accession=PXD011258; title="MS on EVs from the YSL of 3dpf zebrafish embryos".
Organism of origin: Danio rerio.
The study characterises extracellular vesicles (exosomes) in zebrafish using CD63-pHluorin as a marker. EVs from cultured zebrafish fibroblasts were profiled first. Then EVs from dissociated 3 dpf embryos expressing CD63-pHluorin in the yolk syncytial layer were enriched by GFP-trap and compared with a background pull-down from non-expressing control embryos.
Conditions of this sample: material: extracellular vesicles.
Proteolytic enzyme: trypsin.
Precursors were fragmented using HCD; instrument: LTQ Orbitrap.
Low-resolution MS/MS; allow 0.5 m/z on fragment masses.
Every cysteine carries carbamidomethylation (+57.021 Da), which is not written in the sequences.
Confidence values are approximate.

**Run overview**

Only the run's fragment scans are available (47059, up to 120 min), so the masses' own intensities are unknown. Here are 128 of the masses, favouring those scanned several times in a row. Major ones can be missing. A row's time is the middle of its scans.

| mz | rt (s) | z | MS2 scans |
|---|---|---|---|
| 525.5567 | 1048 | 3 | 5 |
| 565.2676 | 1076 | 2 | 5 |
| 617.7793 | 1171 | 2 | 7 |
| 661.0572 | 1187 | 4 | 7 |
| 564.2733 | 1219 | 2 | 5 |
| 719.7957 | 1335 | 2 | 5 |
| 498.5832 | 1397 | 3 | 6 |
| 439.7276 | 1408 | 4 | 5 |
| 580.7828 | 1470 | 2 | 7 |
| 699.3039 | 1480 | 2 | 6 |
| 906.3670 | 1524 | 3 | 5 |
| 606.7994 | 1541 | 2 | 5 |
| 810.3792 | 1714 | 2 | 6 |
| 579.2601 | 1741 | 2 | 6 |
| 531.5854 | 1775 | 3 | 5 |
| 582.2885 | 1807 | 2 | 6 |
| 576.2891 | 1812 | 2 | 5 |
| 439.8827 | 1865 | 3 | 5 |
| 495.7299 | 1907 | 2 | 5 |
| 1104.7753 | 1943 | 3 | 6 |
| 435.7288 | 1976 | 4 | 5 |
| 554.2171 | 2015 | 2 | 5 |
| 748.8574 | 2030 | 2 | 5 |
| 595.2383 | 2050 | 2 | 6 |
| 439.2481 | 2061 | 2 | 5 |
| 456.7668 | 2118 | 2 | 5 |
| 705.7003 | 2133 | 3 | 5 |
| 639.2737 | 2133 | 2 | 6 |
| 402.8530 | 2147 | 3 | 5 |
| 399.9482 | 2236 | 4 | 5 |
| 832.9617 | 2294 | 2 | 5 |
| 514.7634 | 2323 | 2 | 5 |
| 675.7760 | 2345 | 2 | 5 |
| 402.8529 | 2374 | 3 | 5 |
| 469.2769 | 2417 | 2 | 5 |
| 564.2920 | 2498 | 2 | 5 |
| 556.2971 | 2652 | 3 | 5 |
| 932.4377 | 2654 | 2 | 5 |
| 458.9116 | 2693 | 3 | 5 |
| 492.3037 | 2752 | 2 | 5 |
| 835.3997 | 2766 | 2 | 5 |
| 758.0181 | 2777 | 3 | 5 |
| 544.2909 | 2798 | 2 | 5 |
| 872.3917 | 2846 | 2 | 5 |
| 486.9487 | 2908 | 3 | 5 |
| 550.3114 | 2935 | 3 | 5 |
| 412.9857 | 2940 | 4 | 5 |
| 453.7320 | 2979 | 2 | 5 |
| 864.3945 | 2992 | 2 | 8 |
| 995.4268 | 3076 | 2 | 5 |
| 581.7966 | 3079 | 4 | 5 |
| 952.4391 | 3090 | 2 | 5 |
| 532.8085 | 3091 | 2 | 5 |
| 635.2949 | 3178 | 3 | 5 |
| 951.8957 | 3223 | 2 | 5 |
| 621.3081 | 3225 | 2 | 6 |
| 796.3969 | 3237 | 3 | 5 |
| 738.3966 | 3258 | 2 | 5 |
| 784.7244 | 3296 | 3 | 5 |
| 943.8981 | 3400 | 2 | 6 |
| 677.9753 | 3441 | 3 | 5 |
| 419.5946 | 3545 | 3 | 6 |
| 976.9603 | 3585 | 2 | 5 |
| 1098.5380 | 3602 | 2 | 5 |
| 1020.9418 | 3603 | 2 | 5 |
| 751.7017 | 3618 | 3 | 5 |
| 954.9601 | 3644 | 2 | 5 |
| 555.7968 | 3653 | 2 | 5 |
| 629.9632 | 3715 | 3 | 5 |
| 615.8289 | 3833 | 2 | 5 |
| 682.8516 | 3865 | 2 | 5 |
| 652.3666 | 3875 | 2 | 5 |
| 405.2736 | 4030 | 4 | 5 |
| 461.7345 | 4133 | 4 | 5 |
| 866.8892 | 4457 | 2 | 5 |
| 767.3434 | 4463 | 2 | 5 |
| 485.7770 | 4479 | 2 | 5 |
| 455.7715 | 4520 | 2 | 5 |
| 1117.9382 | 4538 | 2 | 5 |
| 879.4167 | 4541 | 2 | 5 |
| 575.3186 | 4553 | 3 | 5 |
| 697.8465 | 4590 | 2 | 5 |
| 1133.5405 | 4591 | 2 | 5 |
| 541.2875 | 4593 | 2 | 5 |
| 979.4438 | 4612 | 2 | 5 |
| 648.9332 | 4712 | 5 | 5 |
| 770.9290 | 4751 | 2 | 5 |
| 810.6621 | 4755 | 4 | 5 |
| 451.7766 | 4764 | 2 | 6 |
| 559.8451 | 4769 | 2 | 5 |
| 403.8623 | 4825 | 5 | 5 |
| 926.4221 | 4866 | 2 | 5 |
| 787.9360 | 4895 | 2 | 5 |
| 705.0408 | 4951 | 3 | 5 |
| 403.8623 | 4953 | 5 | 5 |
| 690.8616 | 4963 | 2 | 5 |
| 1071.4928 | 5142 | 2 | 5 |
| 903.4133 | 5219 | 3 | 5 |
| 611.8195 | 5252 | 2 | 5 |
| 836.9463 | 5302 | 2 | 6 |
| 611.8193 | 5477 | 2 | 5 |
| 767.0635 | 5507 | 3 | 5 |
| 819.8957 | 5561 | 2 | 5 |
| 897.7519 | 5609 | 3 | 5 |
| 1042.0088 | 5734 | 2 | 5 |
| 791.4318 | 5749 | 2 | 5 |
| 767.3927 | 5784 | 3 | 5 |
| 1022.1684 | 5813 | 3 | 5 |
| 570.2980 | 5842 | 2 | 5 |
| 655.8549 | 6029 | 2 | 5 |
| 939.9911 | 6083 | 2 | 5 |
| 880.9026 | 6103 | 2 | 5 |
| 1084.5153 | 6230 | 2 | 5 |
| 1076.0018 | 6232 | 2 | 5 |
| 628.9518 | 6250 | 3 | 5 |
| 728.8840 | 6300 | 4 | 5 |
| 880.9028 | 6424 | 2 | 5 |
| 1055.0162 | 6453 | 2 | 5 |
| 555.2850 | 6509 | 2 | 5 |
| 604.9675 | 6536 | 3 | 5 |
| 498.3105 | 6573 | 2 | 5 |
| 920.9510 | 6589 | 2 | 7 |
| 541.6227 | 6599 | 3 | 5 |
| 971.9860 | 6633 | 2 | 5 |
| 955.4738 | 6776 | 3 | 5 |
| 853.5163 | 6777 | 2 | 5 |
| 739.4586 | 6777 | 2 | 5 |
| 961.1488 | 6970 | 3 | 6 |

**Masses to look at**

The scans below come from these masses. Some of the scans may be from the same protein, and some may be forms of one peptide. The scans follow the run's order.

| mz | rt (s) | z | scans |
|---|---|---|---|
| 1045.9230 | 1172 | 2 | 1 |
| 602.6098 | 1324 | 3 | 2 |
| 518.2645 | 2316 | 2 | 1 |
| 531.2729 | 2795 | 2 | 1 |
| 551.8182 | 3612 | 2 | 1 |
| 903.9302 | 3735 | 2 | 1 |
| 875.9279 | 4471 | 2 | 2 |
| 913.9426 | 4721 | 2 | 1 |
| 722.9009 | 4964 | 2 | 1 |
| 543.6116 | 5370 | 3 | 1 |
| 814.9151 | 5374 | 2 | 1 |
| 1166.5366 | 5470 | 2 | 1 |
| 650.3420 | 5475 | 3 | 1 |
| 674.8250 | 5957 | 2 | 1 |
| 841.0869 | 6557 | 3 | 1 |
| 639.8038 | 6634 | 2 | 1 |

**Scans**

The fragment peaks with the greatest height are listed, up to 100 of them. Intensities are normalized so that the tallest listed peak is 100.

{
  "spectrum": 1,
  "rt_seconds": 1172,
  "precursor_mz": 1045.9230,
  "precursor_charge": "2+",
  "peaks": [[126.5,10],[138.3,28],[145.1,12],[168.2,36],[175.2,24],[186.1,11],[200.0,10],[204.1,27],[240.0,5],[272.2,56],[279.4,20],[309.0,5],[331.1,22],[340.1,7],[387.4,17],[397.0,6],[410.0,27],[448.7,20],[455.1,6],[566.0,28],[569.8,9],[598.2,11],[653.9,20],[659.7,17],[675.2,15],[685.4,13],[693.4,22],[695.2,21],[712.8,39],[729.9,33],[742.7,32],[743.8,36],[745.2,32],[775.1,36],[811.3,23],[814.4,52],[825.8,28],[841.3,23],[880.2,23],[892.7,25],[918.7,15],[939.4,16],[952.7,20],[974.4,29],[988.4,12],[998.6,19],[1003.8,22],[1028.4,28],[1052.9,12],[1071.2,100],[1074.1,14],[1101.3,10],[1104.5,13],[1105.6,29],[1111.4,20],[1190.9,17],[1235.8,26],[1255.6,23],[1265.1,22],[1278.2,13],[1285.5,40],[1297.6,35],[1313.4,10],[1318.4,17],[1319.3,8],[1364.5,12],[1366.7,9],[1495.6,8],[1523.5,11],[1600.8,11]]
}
Peak assignments: none
Hits: unassigned

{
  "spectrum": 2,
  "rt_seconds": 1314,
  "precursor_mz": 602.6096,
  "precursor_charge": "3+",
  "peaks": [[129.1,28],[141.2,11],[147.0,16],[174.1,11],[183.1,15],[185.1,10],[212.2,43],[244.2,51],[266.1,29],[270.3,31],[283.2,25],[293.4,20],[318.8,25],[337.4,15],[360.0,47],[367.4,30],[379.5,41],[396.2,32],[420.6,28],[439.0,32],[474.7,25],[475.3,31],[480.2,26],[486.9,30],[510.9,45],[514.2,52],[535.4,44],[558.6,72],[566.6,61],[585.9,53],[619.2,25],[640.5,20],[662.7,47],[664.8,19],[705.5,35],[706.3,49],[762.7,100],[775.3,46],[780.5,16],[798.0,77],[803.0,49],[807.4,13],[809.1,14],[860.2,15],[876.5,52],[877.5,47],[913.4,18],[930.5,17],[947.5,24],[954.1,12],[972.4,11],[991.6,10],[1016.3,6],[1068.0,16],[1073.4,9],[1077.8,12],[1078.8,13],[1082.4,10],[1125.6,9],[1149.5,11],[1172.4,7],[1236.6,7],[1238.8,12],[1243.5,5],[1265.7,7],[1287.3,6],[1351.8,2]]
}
Peak assignments: y1 147.0; y2 244.2; y7 775.3; y8 876.5; y8 2+ 439.0; y9 947.5; y9 2+ 474.7; y11 1236.6; y11 2+ 619.2; y12 2+ 662.7; y14 2+ 762.7; y15 2+ 798.0; b2 212.2; b3 283.2; b4 396.2; b9 930.5; y1-H2O 129.1; b3-NH3 266.1; b9-NH3 913.4; y6 2+ or y10 3+ 360.0
Hits:
- NPALSSCEATGCGEKPK [99%]

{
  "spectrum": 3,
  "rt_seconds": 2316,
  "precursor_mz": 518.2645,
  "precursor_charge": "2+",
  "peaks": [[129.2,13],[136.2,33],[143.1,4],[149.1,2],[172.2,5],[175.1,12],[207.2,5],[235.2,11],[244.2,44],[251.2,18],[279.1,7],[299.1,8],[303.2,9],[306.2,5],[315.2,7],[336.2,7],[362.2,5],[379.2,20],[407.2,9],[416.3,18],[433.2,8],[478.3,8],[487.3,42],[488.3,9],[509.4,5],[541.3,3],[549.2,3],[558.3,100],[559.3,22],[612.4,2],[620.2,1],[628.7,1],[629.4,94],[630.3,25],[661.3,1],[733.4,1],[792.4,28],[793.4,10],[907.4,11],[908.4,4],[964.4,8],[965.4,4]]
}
Peak assignments: y1 175.1; y2 303.2; y3 416.3; y4 487.3; y5 558.3; y6 629.4; y6 2+ 315.2; y7 792.4; y8 907.4; y9 964.4; b2 129.2; b3 244.2; b4 407.2; b5 478.3; b6 549.2; b7 620.2; b8 733.4; y5-NH3 541.3; y6-NH3 612.4; a4 379.2; parent-H2O 2+ 509.4; imm Y 136.2; y4 isotope 488.3; y5 isotope 559.3; y6 isotope 630.3; y7 isotope 793.4; y8 isotope 908.4; y9 isotope 965.4
Hits:
- AGDYAAALQR [99%]

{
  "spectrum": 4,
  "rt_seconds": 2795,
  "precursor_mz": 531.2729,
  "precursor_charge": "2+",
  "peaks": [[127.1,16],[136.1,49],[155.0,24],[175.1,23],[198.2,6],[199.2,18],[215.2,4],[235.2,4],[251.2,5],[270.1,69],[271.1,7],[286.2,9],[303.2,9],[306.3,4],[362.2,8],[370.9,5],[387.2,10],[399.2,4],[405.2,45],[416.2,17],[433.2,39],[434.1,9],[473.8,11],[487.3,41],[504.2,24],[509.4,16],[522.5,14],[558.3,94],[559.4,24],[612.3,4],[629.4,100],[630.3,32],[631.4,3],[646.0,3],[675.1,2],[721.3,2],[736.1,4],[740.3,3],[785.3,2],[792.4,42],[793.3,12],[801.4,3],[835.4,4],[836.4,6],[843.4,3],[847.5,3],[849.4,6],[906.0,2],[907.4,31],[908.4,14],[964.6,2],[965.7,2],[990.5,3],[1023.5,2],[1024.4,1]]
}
Relative to scan 3, the neutral mass is about 26.02 Da heavier. The peaks in common include scan 3's y2, y3, y4, y5, y6, y7, y8 and y9. Moved by the same mass: that scan's b2 to 155.0, b3 to 270.1, b4 to 433.2, b5 to 504.2.
Peak assignments: y1 175.1; y2 303.2; y3 416.2; y4 487.3; y5 558.3; y6 629.4; y7 792.4; y8 907.4; y9 964.6; b2 155.0; b3 270.1; b4 433.2; b5 504.2; y2-NH3 286.2; y3-NH3 399.2; y6-NH3 612.3; y9-H2O 2+ 473.8; a2 127.1; a4 405.2; parent-H2O 2+ 522.5; imm Y 136.1; b4 isotope 434.1; y5 isotope 559.4; y6 isotope 630.3; y7 isotope 793.3; y8 isotope 908.4
Hits:
- (+26)-AGDYAAALQR [90%]

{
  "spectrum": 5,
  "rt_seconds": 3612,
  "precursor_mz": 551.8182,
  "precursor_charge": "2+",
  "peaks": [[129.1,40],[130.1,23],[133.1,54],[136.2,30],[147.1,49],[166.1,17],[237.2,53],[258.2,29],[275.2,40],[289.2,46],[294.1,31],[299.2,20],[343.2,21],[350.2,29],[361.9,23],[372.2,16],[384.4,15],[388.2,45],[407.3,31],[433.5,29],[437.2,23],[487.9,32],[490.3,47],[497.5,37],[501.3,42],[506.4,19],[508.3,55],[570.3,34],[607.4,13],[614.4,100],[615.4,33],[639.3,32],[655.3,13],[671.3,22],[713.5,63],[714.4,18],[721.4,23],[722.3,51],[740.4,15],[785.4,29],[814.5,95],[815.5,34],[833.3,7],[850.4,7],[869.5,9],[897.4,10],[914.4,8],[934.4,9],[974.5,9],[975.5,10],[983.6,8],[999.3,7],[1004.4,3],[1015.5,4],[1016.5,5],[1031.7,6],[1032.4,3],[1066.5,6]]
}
Peak assignments: y1 147.1; y2 275.2; y3 388.2; y4 501.3; y5 614.4; y6 713.5; y7 814.5; y8 974.5; y8 2+ 487.9; y9 1031.7; b3 289.2; y2-NH3 258.2; b4-H2O 372.2; b2 or y1-H2O 129.1; y5 isotope 615.4; y6 isotope 714.4; y7 isotope 815.5
Hits:
- AGCTVLLIQK [99%]

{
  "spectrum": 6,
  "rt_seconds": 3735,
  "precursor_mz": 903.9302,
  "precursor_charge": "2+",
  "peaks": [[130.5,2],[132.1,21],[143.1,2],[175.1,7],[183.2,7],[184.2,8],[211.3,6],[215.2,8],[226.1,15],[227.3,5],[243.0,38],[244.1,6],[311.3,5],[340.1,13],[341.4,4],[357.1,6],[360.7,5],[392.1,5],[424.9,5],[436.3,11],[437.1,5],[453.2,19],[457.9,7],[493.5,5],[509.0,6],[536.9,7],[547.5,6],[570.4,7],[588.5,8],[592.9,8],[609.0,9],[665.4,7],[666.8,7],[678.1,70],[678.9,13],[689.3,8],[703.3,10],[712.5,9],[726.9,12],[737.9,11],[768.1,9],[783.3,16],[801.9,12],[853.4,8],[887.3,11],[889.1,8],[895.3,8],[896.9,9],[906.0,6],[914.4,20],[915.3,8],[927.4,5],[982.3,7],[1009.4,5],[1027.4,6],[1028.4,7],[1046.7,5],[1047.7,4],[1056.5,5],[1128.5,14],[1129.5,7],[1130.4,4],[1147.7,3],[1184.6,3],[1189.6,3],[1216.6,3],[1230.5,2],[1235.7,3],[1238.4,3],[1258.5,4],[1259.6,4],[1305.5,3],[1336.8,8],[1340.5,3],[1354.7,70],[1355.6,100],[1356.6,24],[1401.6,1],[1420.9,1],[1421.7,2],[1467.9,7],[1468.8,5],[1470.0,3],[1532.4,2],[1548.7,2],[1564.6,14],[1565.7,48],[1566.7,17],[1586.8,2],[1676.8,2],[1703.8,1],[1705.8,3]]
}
Peak assignments: y1 175.1; y6 712.5; y8 914.4; y9 1027.4; y10 1128.5; y12 1354.7; y12 2+ 678.1; y14 1564.6; y14 2+ 783.3; b2 243.0; b3 340.1; b4 453.2; y9-H2O 1009.4; b2-NH3 226.1; b4-NH3 436.3; a2 215.2; y8 isotope 915.3; y10 isotope 1129.5
Hits:
- NQPLPETLSDGESYTR [99%]

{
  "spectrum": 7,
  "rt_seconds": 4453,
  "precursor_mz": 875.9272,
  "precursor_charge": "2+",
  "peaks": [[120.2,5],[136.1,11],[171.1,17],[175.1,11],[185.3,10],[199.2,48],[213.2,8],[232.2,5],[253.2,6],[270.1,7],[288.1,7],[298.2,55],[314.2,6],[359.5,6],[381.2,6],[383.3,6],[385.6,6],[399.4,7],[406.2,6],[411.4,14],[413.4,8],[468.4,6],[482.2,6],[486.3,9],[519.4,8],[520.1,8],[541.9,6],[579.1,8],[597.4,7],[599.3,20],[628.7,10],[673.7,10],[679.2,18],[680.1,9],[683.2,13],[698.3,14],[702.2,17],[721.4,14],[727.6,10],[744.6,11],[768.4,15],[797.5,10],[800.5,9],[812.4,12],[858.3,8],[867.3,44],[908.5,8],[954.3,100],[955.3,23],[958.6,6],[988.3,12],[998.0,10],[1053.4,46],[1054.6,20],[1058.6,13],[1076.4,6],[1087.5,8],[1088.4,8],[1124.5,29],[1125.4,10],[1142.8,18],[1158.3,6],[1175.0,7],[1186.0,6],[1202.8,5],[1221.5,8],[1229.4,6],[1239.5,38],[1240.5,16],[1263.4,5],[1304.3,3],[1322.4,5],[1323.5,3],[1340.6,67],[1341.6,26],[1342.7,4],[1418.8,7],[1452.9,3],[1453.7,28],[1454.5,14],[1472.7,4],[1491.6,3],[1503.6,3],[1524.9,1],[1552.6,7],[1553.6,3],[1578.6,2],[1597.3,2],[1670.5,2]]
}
Peak assignments: y1 175.1; y3 406.2; y6 679.2; y8 867.3; y9 954.3; y10 1053.4; y11 1124.5; y12 1239.5; y13 1340.6; y14 1453.7; y14 2+ 727.6; y15 1552.6; b2 199.2; b3 298.2; b4 411.4; b7 698.3; b8 797.5; y12-H2O 1221.5; a2 171.1; a3 270.1; a4 383.3; a6 599.3; y6 isotope 680.1; y9 isotope 955.3; y11 isotope 1125.4; y12 isotope 1240.5; y13 isotope 1341.6; y14 isotope 1454.5; y15 isotope 1553.6
Hits:
- VVVITDAVSGMGSECAR [99%]

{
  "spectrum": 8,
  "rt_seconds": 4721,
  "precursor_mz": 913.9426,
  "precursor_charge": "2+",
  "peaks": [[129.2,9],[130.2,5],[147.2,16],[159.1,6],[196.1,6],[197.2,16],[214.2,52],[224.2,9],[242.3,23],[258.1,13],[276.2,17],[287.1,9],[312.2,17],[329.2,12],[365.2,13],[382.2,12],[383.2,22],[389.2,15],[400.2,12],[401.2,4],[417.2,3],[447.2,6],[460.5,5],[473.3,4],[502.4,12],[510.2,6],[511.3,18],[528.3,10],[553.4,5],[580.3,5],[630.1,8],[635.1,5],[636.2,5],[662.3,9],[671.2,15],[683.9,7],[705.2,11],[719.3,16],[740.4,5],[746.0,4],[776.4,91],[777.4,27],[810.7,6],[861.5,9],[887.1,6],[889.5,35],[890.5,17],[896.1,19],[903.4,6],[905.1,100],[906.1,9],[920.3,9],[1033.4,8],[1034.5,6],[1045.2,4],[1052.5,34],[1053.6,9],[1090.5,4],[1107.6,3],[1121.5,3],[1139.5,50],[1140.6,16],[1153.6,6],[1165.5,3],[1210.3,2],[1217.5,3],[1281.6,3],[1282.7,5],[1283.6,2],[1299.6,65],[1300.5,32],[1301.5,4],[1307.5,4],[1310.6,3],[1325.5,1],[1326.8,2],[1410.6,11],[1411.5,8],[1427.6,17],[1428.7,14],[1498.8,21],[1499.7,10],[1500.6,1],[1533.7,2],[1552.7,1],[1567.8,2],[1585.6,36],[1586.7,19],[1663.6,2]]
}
Peak assignments: y1 147.2; y2 276.2; y3 389.2; y4 502.4; y5 662.3; y6 719.3; y7 776.4; y8 889.5; y9 1052.5; y10 1139.5; y11 1299.6; y12 1427.6; y13 1498.8; y14 1585.6; b2 242.3; b3 329.2; b4 400.2; b5 528.3; b11 1165.5; b12 1325.5; y1-H2O 129.2; y2-H2O 258.1; y10-H2O 1121.5; y11-H2O 1281.6; y11-NH3 1282.7; y14-H2O 1567.8; b2-H2O 224.2; b3-NH3 312.2; b4-H2O 382.2; b4-NH3 383.2; b5-H2O 510.2; b5-NH3 511.3; b6-NH3 671.2; b9-H2O 1033.4; b10-H2O 1090.5; b12-H2O 1307.5; b14-H2O 1533.7; b15-NH3 1663.6; a2 214.2; y12-NH3 or a13 1410.6; parent-H2O 2+ 905.1; b4 isotope 401.2; y7 isotope 777.4; y8 isotope 890.5; y9 isotope 1053.6; y10 isotope 1140.6; y11-NH3 isotope 1283.6; y11 isotope 1300.5; y12 isotope 1428.7; y13 isotope 1499.7; y14 isotope 1586.7
Hits:
- QLSAQCSYIGGCLLEK [99%]

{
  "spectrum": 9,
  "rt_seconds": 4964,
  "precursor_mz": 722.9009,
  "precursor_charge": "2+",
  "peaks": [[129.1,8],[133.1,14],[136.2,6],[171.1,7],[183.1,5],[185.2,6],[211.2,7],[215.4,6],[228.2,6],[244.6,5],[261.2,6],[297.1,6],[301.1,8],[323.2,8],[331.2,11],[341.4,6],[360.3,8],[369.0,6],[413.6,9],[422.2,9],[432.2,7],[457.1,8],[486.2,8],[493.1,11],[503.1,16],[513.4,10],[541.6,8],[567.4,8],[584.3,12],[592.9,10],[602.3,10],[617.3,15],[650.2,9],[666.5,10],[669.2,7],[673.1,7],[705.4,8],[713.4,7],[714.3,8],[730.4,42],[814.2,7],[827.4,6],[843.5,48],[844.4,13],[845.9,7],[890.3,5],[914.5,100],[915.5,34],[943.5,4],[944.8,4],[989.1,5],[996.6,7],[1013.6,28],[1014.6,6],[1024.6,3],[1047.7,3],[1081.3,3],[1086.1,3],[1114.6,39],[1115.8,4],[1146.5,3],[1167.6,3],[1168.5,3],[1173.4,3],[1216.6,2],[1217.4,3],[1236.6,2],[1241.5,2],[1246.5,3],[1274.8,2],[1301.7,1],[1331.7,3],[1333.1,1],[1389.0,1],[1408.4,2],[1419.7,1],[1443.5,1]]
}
Peak assignments: y5 617.3; y6 730.4; y7 843.5; y7 2+ 422.2; y8 914.5; y9 1013.6; y10 1114.6; y11 1274.8; y12 1331.7; y12 2+ 666.5; b2 171.1; b3 331.2; b4 432.2; b6 602.3; y4-NH3 486.2; y6-NH3 713.4; b6-H2O 584.3; y4 or a5 503.1; y7 isotope 844.4; y8 isotope 915.5; y9 isotope 1014.6
Hits:
- LGCTVALLNTNIR [99%]

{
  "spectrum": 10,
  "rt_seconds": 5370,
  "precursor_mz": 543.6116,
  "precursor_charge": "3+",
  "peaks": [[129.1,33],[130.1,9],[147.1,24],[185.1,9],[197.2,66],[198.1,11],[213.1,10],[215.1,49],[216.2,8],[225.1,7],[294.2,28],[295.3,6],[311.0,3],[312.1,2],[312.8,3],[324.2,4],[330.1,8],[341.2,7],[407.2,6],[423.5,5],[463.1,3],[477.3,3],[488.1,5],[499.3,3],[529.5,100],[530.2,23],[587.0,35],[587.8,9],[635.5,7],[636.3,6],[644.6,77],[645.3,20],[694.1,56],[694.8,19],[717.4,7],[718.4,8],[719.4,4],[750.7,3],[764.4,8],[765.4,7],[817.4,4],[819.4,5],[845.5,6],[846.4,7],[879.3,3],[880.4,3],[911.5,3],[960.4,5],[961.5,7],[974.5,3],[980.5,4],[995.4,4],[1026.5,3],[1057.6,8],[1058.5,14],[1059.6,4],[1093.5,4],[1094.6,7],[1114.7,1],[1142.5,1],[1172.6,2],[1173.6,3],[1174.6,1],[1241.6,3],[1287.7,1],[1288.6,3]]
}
Peak assignments: y1 147.1; y2 294.2; y3 407.2; y5 717.4; y6 845.5; y6 2+ 423.5; y7 960.4; y8 1057.6; y8 2+ 529.5; y9 1172.6; y9 2+ 587.0; y10 1287.7; y10 2+ 644.6; y11 2+ 694.1; y12 2+ 750.7; b9 2+ 530.2; y1-H2O 129.1; b2-H2O 225.1; b3-H2O 324.2; a2 215.1
Hits:
- EIVDDPDKFYIFK [99%]

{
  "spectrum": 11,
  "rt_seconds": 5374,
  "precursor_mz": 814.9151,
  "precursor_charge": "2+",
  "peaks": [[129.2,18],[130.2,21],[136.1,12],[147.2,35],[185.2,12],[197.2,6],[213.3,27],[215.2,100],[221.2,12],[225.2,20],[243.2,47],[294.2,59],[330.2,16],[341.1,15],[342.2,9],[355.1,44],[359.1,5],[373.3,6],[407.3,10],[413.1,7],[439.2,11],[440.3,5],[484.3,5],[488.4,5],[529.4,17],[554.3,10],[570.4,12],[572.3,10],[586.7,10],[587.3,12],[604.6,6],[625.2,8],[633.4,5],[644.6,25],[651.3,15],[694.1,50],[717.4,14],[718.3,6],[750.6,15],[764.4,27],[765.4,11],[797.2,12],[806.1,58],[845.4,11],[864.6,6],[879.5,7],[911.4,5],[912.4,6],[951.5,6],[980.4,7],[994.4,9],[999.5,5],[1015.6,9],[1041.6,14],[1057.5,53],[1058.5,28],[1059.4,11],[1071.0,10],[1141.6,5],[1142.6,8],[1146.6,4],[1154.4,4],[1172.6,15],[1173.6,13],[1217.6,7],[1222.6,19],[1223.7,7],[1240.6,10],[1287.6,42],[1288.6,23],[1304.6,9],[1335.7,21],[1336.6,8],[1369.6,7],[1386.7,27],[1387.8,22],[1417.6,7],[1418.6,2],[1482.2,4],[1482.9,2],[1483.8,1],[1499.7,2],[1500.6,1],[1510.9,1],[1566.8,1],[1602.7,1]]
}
Same neutral mass as scan 10, in a different charge state and at about the same time. The peaks in common include that scan's y6, y8, y8 2+, y9, y10, y10 2+, y11 2+ and y12 2+.
Peak assignments: y1 147.2; y2 294.2; y3 407.3; y4 570.4; y5 717.4; y6 845.4; y8 1057.5; y8 2+ 529.4; y9 1172.6; y10 1287.6; y10 2+ 644.6; y11 1386.7; y11 2+ 694.1; y12 1499.7; y12 2+ 750.6; b2 243.2; b5 572.3; b8 912.4; b10 1222.6; b11 1335.7; y1-H2O 129.2; y1-NH3 130.2; b2-H2O 225.2; b4-H2O 439.2; b5-H2O 554.3; b6-H2O 651.3; b9-H2O 1041.6; a2 215.2; parent-H2O 2+ 806.1; imm Y 136.1; y5 isotope 718.3; y8 isotope 1058.5; y9 isotope 1173.6; b10 isotope 1223.7; y10 isotope 1288.6; b11 isotope 1336.6; y11 isotope 1387.8; y12 isotope 1500.6
Hits:
- EIVDDPDKFYIFK [99%]

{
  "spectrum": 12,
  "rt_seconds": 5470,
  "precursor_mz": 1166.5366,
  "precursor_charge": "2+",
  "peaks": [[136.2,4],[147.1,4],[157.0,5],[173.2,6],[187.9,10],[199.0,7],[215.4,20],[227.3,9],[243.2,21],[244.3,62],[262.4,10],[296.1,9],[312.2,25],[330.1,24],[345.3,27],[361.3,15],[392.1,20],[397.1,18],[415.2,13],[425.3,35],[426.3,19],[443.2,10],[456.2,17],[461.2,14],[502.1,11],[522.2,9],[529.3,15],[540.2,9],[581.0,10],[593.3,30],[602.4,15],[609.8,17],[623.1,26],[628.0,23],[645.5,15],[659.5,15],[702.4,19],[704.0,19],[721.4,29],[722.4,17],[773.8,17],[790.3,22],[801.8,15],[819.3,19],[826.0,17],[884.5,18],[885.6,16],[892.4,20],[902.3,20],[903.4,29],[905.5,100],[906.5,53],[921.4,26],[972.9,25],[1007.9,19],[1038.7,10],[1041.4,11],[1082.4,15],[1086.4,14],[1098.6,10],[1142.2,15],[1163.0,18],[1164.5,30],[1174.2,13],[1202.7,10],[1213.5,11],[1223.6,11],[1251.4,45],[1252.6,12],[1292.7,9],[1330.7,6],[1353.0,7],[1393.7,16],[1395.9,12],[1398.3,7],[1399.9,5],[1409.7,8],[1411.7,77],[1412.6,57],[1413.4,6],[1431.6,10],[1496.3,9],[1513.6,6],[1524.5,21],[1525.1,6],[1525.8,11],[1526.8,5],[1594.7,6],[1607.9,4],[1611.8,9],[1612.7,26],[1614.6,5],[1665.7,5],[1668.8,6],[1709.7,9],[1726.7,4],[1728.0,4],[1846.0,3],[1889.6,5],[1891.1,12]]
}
Peak assignments: y1 147.1; y2 244.3; y3 345.3; y5 593.3; y8 905.5; y11 1164.5; y12 1251.4; y13 1411.7; y16 1726.7; y17 1889.6; b2 243.2; b3 330.1; b4 443.2; b8 921.4; y16-NH3 1709.7; b3-H2O 312.2; b4-H2O 425.3; b7-H2O 790.3; b8-H2O 903.4; b13-H2O 1409.7; a4 415.2; y6 or b6 721.4; b14 or y14 1524.5; y15 or b15 1611.8; imm Y 136.2; y8 isotope 906.5; y13 isotope 1412.6
Hits:
- LESLYDSLCSGSDPSQTFTPK [99%]

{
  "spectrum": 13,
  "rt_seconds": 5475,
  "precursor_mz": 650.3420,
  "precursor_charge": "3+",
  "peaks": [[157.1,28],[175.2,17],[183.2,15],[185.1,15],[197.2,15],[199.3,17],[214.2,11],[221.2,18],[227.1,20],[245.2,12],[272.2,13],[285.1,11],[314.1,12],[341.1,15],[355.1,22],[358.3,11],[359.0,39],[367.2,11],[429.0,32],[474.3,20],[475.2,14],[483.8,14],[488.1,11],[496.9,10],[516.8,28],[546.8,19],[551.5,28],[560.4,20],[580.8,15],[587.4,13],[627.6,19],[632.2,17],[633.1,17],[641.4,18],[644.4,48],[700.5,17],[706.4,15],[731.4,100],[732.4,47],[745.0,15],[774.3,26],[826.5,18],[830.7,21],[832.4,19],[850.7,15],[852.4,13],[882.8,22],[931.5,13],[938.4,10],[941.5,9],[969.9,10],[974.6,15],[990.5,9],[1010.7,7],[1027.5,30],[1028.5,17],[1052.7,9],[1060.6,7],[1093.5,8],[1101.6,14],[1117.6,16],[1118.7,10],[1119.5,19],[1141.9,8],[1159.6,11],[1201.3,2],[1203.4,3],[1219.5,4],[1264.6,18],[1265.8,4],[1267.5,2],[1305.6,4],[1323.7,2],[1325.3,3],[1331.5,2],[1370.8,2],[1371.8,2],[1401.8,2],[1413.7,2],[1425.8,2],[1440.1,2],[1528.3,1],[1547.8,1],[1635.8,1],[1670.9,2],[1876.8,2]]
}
Peak assignments: y1 175.2; y4 474.3; y5 587.4; y6 644.4; y7 731.4; y10 1060.6; y11 1117.6; y12 1264.6; y12 2+ 633.1; y13 1401.8; y14 2+ 745.0; y14 3+ 496.9; y15 2+ 826.5; y16 2+ 882.8; b2 185.1; b7 832.4; b10 1119.5; b10 2+ 560.4; b12 1305.6; a2 or y1-H2O 157.1; y15 3+ or b10-H2O 2+ 551.5; y9 or y17 2+ 931.5; y7 isotope 732.4; y11 isotope 1118.7; y12 isotope 1265.8
Hits:
- SPIYSHFGETVSGLSVIR [99%]

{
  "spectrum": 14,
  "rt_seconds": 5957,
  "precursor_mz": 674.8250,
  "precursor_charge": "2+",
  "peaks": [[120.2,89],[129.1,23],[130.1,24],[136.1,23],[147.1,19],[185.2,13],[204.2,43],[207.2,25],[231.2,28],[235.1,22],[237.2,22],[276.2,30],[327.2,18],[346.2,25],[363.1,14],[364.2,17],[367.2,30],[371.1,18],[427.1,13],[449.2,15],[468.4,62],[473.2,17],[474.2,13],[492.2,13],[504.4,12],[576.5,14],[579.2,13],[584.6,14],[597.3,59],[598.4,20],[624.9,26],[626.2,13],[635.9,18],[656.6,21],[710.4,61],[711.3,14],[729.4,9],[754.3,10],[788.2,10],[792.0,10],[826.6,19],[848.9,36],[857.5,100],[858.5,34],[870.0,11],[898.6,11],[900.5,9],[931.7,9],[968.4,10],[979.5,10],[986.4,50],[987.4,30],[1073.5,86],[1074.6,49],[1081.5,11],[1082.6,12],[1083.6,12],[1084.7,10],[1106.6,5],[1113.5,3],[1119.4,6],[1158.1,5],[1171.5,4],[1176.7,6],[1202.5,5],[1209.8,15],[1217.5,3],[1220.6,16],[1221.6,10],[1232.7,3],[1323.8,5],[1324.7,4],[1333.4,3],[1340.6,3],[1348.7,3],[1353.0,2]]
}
Peak assignments: y1 147.1; y2 204.2; y3 367.2; y4 468.4; y5 597.3; y6 710.4; y7 857.5; y8 986.4; y9 1073.5; y10 1220.6; b2 129.1; b3 276.2; b4 363.1; b5 492.2; y1-NH3 130.1; y5-H2O 579.2; imm F 120.2; imm Y 136.1; y5 isotope 598.4; y6 isotope 711.3; y7 isotope 858.5; y8 isotope 987.4; y9 isotope 1074.6; y10 isotope 1221.6
Hits:
- GAFSEFLETYGK [99%]

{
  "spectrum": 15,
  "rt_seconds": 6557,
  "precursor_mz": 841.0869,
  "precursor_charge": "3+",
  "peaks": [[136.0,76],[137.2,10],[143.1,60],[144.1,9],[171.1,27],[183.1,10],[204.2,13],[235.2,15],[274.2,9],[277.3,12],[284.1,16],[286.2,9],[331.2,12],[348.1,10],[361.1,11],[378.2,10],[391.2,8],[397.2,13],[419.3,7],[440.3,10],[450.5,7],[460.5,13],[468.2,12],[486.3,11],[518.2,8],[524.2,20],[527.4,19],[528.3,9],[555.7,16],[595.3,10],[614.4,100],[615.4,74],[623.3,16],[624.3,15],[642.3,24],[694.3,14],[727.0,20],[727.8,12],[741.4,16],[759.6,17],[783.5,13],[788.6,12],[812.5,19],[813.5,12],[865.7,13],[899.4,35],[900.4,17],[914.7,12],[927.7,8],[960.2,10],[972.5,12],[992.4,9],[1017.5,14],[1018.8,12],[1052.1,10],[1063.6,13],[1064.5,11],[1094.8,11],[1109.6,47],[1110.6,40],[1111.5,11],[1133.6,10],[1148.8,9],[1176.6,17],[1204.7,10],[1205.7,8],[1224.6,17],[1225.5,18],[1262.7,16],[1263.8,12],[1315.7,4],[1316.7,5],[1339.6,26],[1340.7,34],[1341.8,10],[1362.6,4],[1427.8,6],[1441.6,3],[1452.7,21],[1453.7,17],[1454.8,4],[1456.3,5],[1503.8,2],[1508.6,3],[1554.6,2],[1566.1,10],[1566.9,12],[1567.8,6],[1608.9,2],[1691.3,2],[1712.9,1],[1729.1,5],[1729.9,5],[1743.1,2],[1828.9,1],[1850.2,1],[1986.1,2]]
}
Peak assignments: y2 204.2; y4 440.3; y5 527.4; y6 642.3; y7 741.4; y8 812.5; y9 899.4; y9 2+ 450.5; y11 1109.6; y12 1224.6; y13 1339.6; y14 1452.7; y14 2+ 727.0; y15 2+ 783.5; y17 2+ 914.7; y21 2+ 1094.8; y22 2+ 1176.6; y23 2+ 1225.5; b2 171.1; b7 694.3; y3-NH3 286.2; a2 143.1; imm Y 136.0; y5 isotope 528.3; y8 isotope 813.5; y9 isotope 900.4; y11 isotope 1110.6; y14 isotope 1453.7
Hits:
- AVYSSADVYLLDDPLSAVDSHVGK [99%]

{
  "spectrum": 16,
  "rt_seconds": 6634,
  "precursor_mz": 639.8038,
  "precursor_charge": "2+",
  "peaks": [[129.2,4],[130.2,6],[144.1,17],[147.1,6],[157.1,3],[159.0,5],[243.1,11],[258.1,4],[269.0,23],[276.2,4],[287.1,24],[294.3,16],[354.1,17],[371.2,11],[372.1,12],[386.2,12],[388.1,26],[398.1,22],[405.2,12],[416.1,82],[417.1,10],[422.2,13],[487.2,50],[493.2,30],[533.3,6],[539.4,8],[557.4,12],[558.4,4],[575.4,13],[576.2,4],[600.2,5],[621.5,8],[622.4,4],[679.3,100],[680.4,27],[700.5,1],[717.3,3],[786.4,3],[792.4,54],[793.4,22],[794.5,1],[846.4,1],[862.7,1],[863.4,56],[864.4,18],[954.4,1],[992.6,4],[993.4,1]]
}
Peak assignments: y1 147.1; y2 294.3; y3 422.2; y6 792.4; b3 372.1; b4 487.2; b8 2+ 493.2; y1-H2O 129.2; y1-NH3 130.2; y2-H2O 276.2; y3-NH3 405.2; b3-H2O 354.1; y6 isotope 793.4
Hits:
- QQDDKELQM(ox)K [70%]
- KESAPADTNAM(ox)K [5%]
The evidence is split between these peptides.

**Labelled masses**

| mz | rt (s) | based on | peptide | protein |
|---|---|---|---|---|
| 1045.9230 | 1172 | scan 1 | unknown | - |
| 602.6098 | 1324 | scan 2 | NPALSSCEATGCGEKPK | srl |
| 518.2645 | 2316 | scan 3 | AGDYAAALQR | srl |
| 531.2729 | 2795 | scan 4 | (+26)-AGDYAAALQR | srl |
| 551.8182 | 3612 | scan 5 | AGCTVLLIQK | cct4 |
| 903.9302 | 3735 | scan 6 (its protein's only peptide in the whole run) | NQPLPETLSDGESYTR | slc22a23 (rests on one peptide) |
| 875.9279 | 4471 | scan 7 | VVVITDAVSGMGSECAR | dhrs7ca |
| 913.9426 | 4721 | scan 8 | QLSAQCSYIGGCLLEK | srl |
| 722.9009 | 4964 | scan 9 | LGCTVALLNTNIR | slc27a2a |
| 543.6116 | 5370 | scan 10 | EIVDDPDKFYIFK | srl |
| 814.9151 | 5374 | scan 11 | EIVDDPDKFYIFK | srl |
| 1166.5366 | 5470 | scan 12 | LESLYDSLCSGSDPSQTFTPK | dhrs7ca |
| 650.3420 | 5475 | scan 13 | SPIYSHFGETVSGLSVIR | abcc2 |
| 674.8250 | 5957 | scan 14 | GAFSEFLETYGK | abcc2 |
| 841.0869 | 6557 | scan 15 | AVYSSADVYLLDDPLSAVDSHVGK | abcc2 |
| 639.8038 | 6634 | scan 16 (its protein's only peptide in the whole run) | QQDDKELQM(ox)K (uncertain) | dab2ipa, if the peptide is right (rests on one peptide) |

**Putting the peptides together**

- Scans 2, 3, 4, 8, 10 and 11: 4 peptides of Sarcalumenin (srl, A0AUR2). These scans cover residues 47-56, 379-391, 424-439 and 460-476 of its 482 residues.
- Scans 7 and 12: 2 peptides of Dehydrogenase/reductase SDR family member 7C-A (dhrs7ca, A8E5C5). These scans cover residues 39-55 and 74-94 of its 324 residues.
- Scans 13, 14 and 15: 3 peptides of Canalicular multispecific organic anion transporter 1 (abcc2, F1DB26). These scans cover residues 793-816, 872-883 and 1175-1192 of its 1567 residues.